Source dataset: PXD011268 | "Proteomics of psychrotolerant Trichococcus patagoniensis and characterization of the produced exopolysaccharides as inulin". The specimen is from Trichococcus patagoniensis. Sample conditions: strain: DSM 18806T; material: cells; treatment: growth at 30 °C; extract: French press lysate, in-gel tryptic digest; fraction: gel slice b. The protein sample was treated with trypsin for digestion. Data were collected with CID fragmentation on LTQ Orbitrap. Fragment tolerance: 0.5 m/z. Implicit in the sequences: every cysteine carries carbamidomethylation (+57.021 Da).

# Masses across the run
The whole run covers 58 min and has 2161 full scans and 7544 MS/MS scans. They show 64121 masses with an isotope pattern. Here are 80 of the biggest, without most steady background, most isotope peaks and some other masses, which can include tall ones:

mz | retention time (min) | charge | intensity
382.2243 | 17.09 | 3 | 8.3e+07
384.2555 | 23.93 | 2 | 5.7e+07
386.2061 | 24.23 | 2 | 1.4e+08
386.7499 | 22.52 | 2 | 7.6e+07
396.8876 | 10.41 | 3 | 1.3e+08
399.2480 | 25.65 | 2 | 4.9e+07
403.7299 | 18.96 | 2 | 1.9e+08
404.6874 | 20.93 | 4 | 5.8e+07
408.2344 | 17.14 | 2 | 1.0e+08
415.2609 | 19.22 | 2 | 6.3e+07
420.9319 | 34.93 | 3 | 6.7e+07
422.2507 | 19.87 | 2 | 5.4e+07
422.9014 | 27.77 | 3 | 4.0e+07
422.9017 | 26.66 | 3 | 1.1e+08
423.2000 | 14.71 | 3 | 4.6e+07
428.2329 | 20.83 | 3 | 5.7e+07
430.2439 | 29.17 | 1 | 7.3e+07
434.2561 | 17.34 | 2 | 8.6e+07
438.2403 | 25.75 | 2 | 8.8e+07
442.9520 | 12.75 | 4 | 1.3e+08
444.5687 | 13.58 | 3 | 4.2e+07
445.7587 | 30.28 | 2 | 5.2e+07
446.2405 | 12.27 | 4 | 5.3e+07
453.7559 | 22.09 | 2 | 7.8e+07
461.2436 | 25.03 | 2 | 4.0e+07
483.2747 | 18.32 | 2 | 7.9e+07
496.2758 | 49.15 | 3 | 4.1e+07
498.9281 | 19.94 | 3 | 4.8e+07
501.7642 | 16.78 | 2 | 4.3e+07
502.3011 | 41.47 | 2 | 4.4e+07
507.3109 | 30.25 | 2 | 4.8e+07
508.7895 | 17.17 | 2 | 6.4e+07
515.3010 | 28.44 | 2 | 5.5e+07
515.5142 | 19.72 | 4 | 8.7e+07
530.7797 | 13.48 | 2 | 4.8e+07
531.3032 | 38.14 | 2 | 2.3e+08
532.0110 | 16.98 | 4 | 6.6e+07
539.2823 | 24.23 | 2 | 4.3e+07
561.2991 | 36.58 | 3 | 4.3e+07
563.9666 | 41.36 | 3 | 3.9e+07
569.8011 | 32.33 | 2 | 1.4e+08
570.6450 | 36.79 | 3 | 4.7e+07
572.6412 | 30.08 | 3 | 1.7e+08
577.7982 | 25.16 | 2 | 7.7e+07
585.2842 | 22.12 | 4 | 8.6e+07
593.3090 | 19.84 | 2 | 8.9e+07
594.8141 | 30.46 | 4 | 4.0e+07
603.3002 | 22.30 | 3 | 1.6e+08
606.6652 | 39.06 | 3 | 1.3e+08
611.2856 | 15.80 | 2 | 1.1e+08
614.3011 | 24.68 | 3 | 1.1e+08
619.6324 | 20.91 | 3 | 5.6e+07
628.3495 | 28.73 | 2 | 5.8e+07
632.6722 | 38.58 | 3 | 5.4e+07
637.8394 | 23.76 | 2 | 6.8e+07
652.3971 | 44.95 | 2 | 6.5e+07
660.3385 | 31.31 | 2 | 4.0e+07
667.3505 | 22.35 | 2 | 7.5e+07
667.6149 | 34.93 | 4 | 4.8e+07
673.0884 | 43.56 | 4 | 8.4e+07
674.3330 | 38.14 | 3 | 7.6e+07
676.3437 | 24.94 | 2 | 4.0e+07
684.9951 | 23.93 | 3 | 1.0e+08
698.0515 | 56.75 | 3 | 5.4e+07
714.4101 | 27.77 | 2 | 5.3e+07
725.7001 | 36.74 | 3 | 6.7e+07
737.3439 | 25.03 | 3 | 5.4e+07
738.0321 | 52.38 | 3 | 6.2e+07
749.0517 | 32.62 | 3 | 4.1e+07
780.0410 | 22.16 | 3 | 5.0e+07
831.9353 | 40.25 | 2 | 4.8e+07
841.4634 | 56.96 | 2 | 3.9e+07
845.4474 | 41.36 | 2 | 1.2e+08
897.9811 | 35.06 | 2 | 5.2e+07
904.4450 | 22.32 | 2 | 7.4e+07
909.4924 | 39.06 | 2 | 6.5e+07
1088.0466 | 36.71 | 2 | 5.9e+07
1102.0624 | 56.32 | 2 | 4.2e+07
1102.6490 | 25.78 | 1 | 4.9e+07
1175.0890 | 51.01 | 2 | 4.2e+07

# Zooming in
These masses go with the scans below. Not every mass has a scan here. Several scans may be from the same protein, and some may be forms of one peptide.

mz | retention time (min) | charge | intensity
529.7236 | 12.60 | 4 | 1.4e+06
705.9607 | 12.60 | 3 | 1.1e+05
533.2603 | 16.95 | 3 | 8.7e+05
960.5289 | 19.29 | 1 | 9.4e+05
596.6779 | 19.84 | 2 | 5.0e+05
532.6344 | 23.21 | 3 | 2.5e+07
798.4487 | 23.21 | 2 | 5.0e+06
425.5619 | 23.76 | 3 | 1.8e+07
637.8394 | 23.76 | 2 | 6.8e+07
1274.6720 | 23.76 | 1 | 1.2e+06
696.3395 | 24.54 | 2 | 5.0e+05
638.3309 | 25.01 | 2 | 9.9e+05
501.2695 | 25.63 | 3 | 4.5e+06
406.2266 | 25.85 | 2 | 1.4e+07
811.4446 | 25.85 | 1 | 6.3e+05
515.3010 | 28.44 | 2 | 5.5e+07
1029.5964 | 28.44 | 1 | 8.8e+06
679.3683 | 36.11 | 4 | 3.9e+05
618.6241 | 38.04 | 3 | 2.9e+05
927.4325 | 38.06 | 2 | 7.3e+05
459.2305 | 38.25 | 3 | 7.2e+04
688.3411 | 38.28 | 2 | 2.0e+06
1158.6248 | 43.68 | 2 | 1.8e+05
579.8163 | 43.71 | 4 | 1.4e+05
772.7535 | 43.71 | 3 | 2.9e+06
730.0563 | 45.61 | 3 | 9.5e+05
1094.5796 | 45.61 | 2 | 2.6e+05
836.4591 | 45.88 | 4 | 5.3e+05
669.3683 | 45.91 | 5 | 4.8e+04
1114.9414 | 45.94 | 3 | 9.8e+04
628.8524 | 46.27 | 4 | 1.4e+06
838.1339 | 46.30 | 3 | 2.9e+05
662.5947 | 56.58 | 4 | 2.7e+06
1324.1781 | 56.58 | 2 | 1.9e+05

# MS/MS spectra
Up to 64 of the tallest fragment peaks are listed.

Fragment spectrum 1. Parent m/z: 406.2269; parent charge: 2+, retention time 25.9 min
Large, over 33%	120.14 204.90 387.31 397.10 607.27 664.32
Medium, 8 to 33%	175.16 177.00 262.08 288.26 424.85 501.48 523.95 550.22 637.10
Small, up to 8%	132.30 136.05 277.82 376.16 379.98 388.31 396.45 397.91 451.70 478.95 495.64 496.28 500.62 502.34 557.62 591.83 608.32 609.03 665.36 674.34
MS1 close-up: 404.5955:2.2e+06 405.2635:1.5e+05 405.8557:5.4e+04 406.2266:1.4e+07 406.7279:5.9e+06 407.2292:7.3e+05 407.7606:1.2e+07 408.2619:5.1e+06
Peptide: FGGYVLR (prob. 99%)
Ion assignments: 175.16 -> y1, 177.00 -> a2, 204.90 -> b2, 262.08 -> b3, 288.26 -> y2, 387.31 -> y3, 388.31 -> y3+i, 397.10 -> prec-H2O²⁺, 496.28 -> a5, 523.95 -> b5, 550.22 -> y4, 607.27 -> y5, 608.32 -> y5+i, 637.10 -> b6, 664.32 -> y6, 665.36 -> y6+i

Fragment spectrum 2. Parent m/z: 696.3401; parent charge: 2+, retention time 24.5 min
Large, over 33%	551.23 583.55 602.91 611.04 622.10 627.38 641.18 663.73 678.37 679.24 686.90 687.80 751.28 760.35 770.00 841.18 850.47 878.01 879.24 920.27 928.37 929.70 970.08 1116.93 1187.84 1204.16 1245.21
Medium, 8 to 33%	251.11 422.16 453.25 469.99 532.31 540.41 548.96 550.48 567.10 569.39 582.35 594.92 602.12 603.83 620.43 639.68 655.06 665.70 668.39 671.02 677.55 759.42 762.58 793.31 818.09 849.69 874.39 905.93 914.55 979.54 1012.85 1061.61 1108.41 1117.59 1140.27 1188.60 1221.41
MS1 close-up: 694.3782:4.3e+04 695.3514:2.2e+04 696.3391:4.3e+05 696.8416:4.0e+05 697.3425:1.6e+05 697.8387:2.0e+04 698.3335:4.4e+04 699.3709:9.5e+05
Peptide: AVIEEVEAEM[Oxidation]AGK (prob. 99%)
Ion assignments: 422.16 -> y4, 551.23 -> y5, 611.04 -> y11²⁺, 622.10 -> y6, 641.18 -> b6, 686.90 -> prec-H2O²⁺, 751.28 -> y7, 841.18 -> b8, 850.47 -> y8, 979.54 -> y9, 1108.41 -> y10, 1221.41 -> y11, 1245.21 -> b12

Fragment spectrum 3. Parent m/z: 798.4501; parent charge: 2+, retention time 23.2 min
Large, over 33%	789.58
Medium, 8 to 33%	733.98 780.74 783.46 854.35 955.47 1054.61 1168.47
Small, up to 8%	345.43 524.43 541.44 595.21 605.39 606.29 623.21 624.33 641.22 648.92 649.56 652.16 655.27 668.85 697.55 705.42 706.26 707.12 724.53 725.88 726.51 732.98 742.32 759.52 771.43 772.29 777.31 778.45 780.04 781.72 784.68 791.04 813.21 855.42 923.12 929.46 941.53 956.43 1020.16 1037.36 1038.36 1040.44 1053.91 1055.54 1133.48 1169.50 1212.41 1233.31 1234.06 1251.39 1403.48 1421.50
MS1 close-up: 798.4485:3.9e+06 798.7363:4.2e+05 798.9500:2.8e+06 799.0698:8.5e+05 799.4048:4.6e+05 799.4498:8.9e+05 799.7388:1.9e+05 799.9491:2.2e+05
Peptide: EGLKNVTAGANPVGIR (prob. 99%)
Ion assignments: 541.44 -> y5, 623.21 -> b6-H2O, 641.22 -> b6, 648.92 -> y13²⁺, 655.27 -> y6, 705.42 -> y14²⁺, 733.98 -> y15²⁺, 742.32 -> b7, 783.46 -> y8, 789.58 -> prec-H2O²⁺, 854.35 -> y9, 855.42 -> y9+i, 941.53 -> b10, 955.47 -> y10, 956.43 -> y10+i, 1054.61 -> y11, 1168.47 -> y12, 1169.50 -> y12+i, 1421.50 -> b15

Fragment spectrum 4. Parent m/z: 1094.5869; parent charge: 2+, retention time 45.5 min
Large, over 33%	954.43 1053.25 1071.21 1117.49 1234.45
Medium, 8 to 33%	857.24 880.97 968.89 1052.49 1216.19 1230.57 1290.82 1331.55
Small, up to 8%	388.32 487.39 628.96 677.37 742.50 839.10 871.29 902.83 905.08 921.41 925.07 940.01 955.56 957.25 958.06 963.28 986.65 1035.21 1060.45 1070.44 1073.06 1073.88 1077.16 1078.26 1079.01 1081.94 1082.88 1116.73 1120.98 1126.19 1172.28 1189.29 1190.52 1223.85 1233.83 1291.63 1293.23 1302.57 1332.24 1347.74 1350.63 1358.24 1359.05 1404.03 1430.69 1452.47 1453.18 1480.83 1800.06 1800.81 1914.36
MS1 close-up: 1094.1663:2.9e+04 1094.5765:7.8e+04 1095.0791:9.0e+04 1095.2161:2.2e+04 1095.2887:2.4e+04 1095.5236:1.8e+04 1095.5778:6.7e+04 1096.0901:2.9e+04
Peptide: LSELADEVTLYPQELVNVR (prob. 99%)
Ion assignments: 857.24 -> b8 or y7, 954.43 -> y8, 955.56 -> y8+i, 1053.25 -> b10-H2O, 1071.21 -> b10, 1117.49 -> y9, 1230.57 -> y10, 1234.45 -> b11, 1331.55 -> y11 or b12, 1430.69 -> y12, 1800.81 -> b16

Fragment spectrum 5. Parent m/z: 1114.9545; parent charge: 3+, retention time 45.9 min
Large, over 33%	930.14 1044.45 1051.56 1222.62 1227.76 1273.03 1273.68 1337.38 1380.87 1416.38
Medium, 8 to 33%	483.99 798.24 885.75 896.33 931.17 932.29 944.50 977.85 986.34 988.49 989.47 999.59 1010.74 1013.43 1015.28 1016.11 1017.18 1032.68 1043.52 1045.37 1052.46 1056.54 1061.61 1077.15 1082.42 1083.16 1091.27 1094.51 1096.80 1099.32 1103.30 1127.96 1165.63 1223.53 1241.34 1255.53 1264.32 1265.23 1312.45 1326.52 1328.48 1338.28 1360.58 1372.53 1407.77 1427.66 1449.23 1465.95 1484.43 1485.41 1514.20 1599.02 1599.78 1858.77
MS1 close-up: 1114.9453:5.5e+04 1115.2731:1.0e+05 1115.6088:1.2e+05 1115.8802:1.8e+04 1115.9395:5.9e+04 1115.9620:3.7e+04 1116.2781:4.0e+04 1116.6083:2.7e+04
Peptide: LVAEVASKTNDIAGDGTTTATVLTQAIVREGLK (prob. 90%)
Ion assignments: 798.24 -> b8, 930.14 -> y18²⁺, 944.50 -> y28³⁺, 1013.43 -> y9 or b10, 1016.11 -> y20²⁺, 1044.45 -> y31³⁺, 1051.56 -> y21²⁺, 1165.63 -> b24²⁺ or y23²⁺, 1222.62 -> y24²⁺, 1227.76 -> y11, 1273.03 -> y25²⁺, 1312.45 -> b13 or b27-H2O²⁺, 1326.52 -> y12, 1337.38 -> y26²⁺, 1380.87 -> y27²⁺, 1416.38 -> y28²⁺, 1427.66 -> y13, 1449.23 -> b29²⁺, 1465.95 -> y29²⁺, 1514.20 -> b30²⁺, 1599.02 -> b32²⁺, 1599.78 -> y15, 1858.77 -> y18

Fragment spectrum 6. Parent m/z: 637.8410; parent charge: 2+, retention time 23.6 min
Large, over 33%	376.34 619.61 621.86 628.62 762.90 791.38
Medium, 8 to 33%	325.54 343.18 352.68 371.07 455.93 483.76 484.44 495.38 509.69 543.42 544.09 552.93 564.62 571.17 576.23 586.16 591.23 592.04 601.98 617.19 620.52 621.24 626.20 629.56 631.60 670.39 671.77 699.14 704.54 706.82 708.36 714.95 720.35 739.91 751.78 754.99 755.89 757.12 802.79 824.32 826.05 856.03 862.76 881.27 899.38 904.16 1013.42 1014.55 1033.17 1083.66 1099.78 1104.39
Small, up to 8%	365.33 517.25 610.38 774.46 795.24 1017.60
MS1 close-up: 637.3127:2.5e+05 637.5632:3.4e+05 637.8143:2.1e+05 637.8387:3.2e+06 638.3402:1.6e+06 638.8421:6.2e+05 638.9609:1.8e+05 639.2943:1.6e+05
Peptide: GLAEISQTVNSR (prob. 99%)
Ion assignments: 343.18 -> a4, 352.68 -> y6²⁺, 371.07 -> b4, 376.34 -> y3, 517.25 -> y9²⁺, 552.93 -> y10²⁺, 571.17 -> b6, 576.23 -> y5, 628.62 -> prec-H2O²⁺, 699.14 -> b7, 774.46 -> y7-NH3, 791.38 -> y7, 899.38 -> b9, 1013.42 -> b10, 1014.55 -> b10+i, 1104.39 -> y10

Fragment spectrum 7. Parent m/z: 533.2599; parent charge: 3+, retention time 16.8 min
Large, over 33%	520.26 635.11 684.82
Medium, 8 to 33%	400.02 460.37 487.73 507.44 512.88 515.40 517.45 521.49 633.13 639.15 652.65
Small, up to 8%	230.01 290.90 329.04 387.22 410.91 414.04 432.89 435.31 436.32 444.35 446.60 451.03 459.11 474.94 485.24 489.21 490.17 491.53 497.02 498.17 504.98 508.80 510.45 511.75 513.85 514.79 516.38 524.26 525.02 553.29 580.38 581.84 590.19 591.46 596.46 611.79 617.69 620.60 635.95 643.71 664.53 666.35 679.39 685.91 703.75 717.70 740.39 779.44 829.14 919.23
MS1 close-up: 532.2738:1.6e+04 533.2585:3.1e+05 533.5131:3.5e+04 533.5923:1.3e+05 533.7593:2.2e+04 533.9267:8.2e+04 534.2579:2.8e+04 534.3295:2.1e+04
Peptide: TQVGDRYVVEEM[Oxidation]R (prob. 99%)
Ion assignments: 230.01 -> b2, 460.37 -> b8²⁺, 635.11 -> y10²⁺, 639.15 -> b11²⁺ or b6-H2O, 684.82 -> y11²⁺

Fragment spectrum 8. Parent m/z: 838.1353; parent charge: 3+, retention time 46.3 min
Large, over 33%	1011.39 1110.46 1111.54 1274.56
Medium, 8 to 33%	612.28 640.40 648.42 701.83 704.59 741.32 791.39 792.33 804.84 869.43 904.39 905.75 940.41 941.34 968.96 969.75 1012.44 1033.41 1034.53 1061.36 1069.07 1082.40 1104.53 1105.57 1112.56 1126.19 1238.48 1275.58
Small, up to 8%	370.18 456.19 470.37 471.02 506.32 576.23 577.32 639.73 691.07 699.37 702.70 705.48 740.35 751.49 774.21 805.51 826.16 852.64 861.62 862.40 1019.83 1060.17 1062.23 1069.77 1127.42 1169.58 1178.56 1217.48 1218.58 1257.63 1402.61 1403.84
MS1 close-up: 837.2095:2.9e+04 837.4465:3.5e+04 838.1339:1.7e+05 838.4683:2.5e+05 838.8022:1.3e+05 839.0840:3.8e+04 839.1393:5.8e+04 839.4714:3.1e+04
Compared with scan 6, this peptide measures about 1237.72 Da heavier. Recurring here: scan 6's y5, y7 and y10.
Peptide: RGIELATQAAVKGLAEISQTVNSR (prob. 99%)
Ion assignments: 456.19 -> b4, 506.32 -> b10²⁺, 576.23 -> y5, 612.28 -> a6, 640.40 -> b6, 648.42 -> b13²⁺, 701.83 -> y13²⁺, 740.35 -> b15²⁺, 741.32 -> b7, 751.49 -> y14²⁺, 791.39 -> y7, 792.33 -> y7+i, 804.84 -> b16²⁺, 861.62 -> b17²⁺, 869.43 -> b8, 904.39 -> y8, 940.41 -> b9, 941.34 -> b9+i, 968.96 -> b19²⁺, 1011.39 -> b10, 1012.44 -> b10+i, 1033.41 -> y9, 1034.53 -> y9+i, 1060.17 -> b21-H2O²⁺, 1069.07 -> b21²⁺, 1104.53 -> y10, 1105.57 -> y10+i, 1110.46 -> b11, 1111.54 -> b11+i, 1126.19 -> b22²⁺, 1178.56 -> y23²⁺, 1217.48 -> y11, 1218.58 -> y11+i, 1238.48 -> b12, 1274.56 -> y12, 1275.58 -> y12+i, 1402.61 -> y13

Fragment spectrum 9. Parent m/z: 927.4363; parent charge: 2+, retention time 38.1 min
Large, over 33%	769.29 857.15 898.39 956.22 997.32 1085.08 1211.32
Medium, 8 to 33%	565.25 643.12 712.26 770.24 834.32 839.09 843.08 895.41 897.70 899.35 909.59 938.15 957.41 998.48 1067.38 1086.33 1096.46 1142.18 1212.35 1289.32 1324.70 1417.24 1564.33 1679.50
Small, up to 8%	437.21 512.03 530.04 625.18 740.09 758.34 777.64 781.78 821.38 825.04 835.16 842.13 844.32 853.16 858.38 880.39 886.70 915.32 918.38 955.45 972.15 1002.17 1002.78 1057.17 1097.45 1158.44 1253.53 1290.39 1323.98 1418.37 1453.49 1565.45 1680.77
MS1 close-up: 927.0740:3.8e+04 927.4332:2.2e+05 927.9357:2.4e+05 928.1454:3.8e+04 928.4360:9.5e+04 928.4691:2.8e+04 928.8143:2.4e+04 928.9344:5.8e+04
Peptide: GIETELDVVEGM[Oxidation]QFDR (prob. 99%)
Ion assignments: 437.21 -> y3, 512.03 -> b5-H2O, 530.04 -> b5, 565.25 -> y4, 625.18 -> b6-H2O, 643.12 -> b6, 712.26 -> y5, 740.09 -> b7-H2O, 758.34 -> b7, 769.29 -> y6, 770.24 -> y6+i, 777.64 -> y13²⁺, 839.09 -> b8-H2O, 842.13 -> y14²⁺, 857.15 -> b8, 898.39 -> y7, 899.35 -> y7+i, 918.38 -> prec-H2O²⁺, 938.15 -> b9-H2O, 956.22 -> b9, 957.41 -> b9+i, 997.32 -> y8, 998.48 -> y8+i, 1067.38 -> b10-H2O, 1085.08 -> b10, 1096.46 -> y9, 1097.45 -> y9+i, 1142.18 -> b11, 1211.32 -> y10, 1212.35 -> y10+i, 1289.32 -> b12, 1290.39 -> b12+i, 1324.70 -> y11, 1417.24 -> b13, 1418.37 -> b13+i, 1453.49 -> y12, 1564.33 -> b14, 1565.45 -> b14+i, 1679.50 -> b15

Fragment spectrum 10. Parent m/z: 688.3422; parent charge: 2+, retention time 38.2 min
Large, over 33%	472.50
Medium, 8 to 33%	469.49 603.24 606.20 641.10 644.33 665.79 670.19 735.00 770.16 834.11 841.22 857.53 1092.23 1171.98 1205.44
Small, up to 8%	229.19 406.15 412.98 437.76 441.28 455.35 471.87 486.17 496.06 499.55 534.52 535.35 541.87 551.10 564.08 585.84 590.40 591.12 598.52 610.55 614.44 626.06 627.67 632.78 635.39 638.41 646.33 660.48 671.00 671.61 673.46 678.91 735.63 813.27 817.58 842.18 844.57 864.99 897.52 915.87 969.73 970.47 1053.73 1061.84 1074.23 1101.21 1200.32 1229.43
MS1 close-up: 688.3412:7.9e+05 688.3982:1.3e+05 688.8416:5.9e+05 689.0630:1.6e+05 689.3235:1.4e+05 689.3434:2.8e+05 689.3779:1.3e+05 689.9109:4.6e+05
Compared with scan 2, this peptide measures about 16.00 Da lighter. Recurring here: that scan's b6 and b8. Shifted by that mass: scan 2's b12 to 1229.43, y4 to 406.15, y6 to 606.20, y7 to 735.00, y8 to 834.11.
Peptide: AVIEEVEAEMAGK (prob. 99%)
Ion assignments: 406.15 -> y4, 412.98 -> b4, 603.24 -> y11²⁺, 606.20 -> y6, 641.10 -> b6, 735.00 -> y7, 770.16 -> b7, 813.27 -> a8, 834.11 -> y8, 841.22 -> b8, 842.18 -> b8+i, 1074.23 -> y10-H2O, 1092.23 -> y10, 1101.21 -> b10, 1205.44 -> y11, 1229.43 -> b12

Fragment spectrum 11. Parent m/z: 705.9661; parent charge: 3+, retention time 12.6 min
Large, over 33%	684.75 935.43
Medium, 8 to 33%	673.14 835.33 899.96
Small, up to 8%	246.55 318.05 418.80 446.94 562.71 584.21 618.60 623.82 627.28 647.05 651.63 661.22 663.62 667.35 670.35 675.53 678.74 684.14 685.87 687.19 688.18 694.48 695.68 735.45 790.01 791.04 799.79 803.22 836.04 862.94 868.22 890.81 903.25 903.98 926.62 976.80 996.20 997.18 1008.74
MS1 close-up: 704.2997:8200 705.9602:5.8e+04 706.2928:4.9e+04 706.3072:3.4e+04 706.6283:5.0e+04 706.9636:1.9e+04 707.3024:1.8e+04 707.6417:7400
Peptide: VM[Oxidation]AEAETDEKCHDYVM[Oxidation]R (prob. 99%)
Ion assignments: 562.71 -> y8²⁺, 584.21 -> y4, 623.82 -> y15³⁺, 627.28 -> y9²⁺, 647.05 -> b6, 673.14 -> y16³⁺, 684.75 -> y10²⁺, 735.45 -> y11²⁺, 799.79 -> y12²⁺, 835.33 -> y13²⁺, 836.04 -> y6, 890.81 -> y14-H2O²⁺, 899.96 -> y14²⁺, 935.43 -> y15²⁺, 1008.74 -> y16²⁺

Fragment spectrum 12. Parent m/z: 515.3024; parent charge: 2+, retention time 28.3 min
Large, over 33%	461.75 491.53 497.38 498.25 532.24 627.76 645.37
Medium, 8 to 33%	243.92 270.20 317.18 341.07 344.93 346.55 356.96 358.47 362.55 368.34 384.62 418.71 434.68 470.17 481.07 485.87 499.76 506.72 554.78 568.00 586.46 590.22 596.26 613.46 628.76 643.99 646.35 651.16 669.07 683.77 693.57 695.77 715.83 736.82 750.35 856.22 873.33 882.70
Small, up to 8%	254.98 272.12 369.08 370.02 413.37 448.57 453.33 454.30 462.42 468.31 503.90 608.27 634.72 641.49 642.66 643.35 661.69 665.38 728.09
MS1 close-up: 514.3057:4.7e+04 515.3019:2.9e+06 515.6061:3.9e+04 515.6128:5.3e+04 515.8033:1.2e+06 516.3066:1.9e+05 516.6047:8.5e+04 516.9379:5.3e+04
Peptide: GVDILANTVK (prob. 99%)
Ion assignments: 272.12 -> b3, 532.24 -> y5, 645.37 -> y6, 646.35 -> y6+i, 665.38 -> b7-H2O, 873.33 -> y8

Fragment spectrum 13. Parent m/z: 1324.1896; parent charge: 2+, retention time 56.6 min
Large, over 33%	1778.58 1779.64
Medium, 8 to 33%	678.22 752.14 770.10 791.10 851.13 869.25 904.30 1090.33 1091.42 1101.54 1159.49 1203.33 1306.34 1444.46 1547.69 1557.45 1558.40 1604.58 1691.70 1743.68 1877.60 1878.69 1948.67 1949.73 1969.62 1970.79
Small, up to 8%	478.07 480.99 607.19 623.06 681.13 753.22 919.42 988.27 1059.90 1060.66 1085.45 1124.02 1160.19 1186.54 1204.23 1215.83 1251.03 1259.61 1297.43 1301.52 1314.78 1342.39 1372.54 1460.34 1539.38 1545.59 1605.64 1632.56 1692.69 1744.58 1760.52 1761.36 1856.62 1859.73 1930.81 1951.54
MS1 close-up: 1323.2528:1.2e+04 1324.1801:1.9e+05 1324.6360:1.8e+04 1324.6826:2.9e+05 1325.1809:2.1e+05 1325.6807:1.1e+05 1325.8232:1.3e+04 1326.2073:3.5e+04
Peptide: ESIAQVAAVSSGSKEIGELIAEAMEK (prob. 99%)
Ion assignments: 478.07 -> y4, 607.19 -> y5, 678.22 -> y6, 681.13 -> b7-H2O, 752.14 -> b8-H2O, 770.10 -> b8, 791.10 -> y7, 851.13 -> b9-H2O, 869.25 -> b9, 904.30 -> y8, 1059.90 -> y21²⁺, 1090.33 -> y10, 1091.42 -> y10+i, 1124.02 -> y22²⁺, 1159.49 -> y23²⁺, 1203.33 -> y11, 1204.23 -> y11+i, 1215.83 -> y24²⁺, 1259.61 -> y25²⁺, 1297.43 -> b14-H2O, 1444.46 -> b15, 1460.34 -> y13, 1539.38 -> b16-H2O, 1547.69 -> y14, 1557.45 -> b16, 1558.40 -> b16+i, 1604.58 -> y15, 1605.64 -> y15+i, 1691.70 -> y16, 1692.69 -> y16+i, 1743.68 -> b18, 1744.58 -> b18+i, 1760.52 -> y17-H2O, 1761.36 -> y17-H2O+i, 1778.58 -> y17, 1779.64 -> y17+i, 1856.62 -> b19, 1859.73 -> y18-H2O, 1877.60 -> y18, 1878.69 -> y18+i, 1930.81 -> y19-H2O, 1948.67 -> y19, 1949.73 -> y19+i, 1969.62 -> b20, 1970.79 -> b20+i

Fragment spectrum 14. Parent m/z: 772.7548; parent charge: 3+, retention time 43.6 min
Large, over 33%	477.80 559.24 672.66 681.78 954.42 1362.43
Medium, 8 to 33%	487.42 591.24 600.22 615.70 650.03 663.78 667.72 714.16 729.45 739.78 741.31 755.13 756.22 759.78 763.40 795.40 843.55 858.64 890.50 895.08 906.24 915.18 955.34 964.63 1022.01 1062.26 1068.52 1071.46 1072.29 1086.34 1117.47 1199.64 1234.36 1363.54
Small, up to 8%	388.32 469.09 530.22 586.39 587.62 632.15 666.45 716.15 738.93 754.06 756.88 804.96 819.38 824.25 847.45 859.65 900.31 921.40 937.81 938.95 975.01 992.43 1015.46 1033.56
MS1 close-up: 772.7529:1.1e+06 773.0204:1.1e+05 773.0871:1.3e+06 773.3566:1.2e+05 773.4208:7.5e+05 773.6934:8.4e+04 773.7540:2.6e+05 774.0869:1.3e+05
Compared with scan 4, the neutral mass is about 128.08 Da heavier. Shared peaks include scan 4's y8 and y9. Shifted by that mass: scan 4's b10 to 1199.64 (b11 here), b11 to 1362.43 (b12 here).
Peptide: KLSELADEVTLYPQELVNVR (prob. 99%)
Ion assignments: 388.32 -> y3, 469.09 -> y4-H2O, 477.80 -> y8²⁺, 487.42 -> y4, 559.24 -> y9²⁺, 591.24 -> b11-H2O²⁺, 600.22 -> y5 or b11²⁺, 615.70 -> y10²⁺, 666.45 -> y11²⁺, 672.66 -> b12-H2O²⁺, 681.78 -> b12²⁺, 716.15 -> y12²⁺, 729.45 -> y6, 915.18 -> b16²⁺, 954.42 -> y8, 955.34 -> y8+i, 1022.01 -> b18²⁺, 1068.52 -> b10-H2O, 1071.46 -> b19²⁺, 1086.34 -> b10, 1117.47 -> y9, 1199.64 -> b11, 1362.43 -> b12, 1363.54 -> b12+i

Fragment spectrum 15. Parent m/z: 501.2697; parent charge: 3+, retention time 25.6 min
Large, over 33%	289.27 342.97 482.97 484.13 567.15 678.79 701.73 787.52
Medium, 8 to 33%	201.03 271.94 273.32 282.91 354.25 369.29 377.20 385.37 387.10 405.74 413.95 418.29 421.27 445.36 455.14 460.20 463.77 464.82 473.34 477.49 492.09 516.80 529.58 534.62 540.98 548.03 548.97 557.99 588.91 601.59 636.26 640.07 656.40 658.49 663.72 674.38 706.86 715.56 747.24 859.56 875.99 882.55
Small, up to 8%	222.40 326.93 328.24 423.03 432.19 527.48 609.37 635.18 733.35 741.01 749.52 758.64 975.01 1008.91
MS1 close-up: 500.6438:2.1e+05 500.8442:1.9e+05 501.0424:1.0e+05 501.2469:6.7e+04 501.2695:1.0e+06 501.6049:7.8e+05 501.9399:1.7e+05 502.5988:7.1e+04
Peptide: VSEKDGVMEIPAVK (prob. 98%)
Ion assignments: 527.48 -> y5, 656.40 -> y6, 658.49 -> y12²⁺, 678.79 -> b13²⁺, 701.73 -> y13²⁺, 715.56 -> b7, 787.52 -> y7

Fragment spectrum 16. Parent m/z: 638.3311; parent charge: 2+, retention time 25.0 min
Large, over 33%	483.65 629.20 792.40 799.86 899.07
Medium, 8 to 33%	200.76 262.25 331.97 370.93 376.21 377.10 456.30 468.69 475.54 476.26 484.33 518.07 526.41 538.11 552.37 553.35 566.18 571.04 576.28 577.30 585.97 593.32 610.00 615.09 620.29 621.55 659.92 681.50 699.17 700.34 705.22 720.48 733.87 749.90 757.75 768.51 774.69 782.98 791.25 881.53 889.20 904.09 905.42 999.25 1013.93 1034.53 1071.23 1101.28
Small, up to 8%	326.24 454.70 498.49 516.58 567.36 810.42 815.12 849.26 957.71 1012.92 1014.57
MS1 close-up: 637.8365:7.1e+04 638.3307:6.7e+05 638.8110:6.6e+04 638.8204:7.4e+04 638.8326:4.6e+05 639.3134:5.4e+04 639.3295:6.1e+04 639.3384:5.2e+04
Peptide: GLAEISQTVN[Deamidated]SR (prob. 95%)
Ion assignments: 262.25 -> y2, 456.30 -> a5, 476.26 -> y4, 484.33 -> b5, 553.35 -> b6-H2O or y10²⁺, 577.30 -> y5, 610.00 -> y11²⁺, 629.20 -> prec-H2O²⁺, 681.50 -> b7-H2O, 699.17 -> b7, 700.34 -> b7+i, 705.22 -> y6, 792.40 -> y7, 881.53 -> b9-H2O, 905.42 -> y8, 1014.57 -> b10, 1034.53 -> y9

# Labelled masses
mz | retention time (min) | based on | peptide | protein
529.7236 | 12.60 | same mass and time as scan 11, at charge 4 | VM[Oxidation]AEAETDEKCHDYVM[Oxidation]R | glmM
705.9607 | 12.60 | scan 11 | VM[Oxidation]AEAETDEKCHDYVM[Oxidation]R | glmM
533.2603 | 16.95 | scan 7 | TQVGDRYVVEEM[Oxidation]R | glmM
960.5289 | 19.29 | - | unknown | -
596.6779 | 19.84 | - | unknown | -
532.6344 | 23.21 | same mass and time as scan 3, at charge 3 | EGLKNVTAGANPVGIR | groEL
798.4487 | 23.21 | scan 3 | EGLKNVTAGANPVGIR | groEL
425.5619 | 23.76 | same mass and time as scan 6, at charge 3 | GLAEISQTVNSR | groEL
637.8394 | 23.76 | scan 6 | GLAEISQTVNSR | groEL
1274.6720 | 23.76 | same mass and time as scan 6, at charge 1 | GLAEISQTVNSR | groEL
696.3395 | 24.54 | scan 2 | AVIEEVEAEM[Oxidation]AGK | glmM
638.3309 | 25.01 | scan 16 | GLAEISQTVN[Deamidated]SR | groEL
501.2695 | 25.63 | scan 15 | VSEKDGVMEIPAVK | glmM
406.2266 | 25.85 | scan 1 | FGGYVLR | glmM
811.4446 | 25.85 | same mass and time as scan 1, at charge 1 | FGGYVLR | glmM
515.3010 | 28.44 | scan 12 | GVDILANTVK | groEL
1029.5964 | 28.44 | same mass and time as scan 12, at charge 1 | GVDILANTVK | groEL
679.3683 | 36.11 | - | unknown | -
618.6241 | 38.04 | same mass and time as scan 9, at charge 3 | GIETELDVVEGM[Oxidation]QFDR | groEL
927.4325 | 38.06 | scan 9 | GIETELDVVEGM[Oxidation]QFDR | groEL
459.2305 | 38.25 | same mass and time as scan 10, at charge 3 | AVIEEVEAEMAGK | glmM
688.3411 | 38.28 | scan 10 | AVIEEVEAEMAGK | glmM
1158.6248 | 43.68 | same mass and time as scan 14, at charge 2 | KLSELADEVTLYPQELVNVR | glmM
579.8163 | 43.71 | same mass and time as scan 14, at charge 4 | KLSELADEVTLYPQELVNVR | glmM
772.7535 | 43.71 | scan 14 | KLSELADEVTLYPQELVNVR | glmM
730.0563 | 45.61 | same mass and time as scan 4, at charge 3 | LSELADEVTLYPQELVNVR | glmM
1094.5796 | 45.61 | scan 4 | LSELADEVTLYPQELVNVR | glmM
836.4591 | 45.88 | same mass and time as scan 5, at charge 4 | LVAEVASKTNDIAGDGTTTATVLTQAIVREGLK | groEL
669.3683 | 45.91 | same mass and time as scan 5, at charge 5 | LVAEVASKTNDIAGDGTTTATVLTQAIVREGLK | groEL
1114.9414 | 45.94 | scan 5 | LVAEVASKTNDIAGDGTTTATVLTQAIVREGLK | groEL
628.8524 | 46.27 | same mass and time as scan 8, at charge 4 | RGIELATQAAVKGLAEISQTVNSR | groEL
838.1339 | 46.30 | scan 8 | RGIELATQAAVKGLAEISQTVNSR | groEL
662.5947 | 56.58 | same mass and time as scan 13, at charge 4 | ESIAQVAAVSSGSKEIGELIAEAMEK | groEL
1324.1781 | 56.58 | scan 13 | ESIAQVAAVSSGSKEIGELIAEAMEK | groEL

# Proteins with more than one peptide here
- Scans 1, 2, 4, 7, 10, 11, 14 and 15: 7 peptides of Phosphoglucosamine mutase (glmM, A0A2T5INY0). These scans cover residues 29-35, 307-319, 361-407 and 423-439 of its 450 residues.
- Scans 3, 5, 6, 8, 9, 12, 13 and 16: 7 peptides of Chaperonin GroEL (groEL, A0A2T5I8C0). These scans cover residues 18-27, 72-166 and 180-195 of its 537 residues.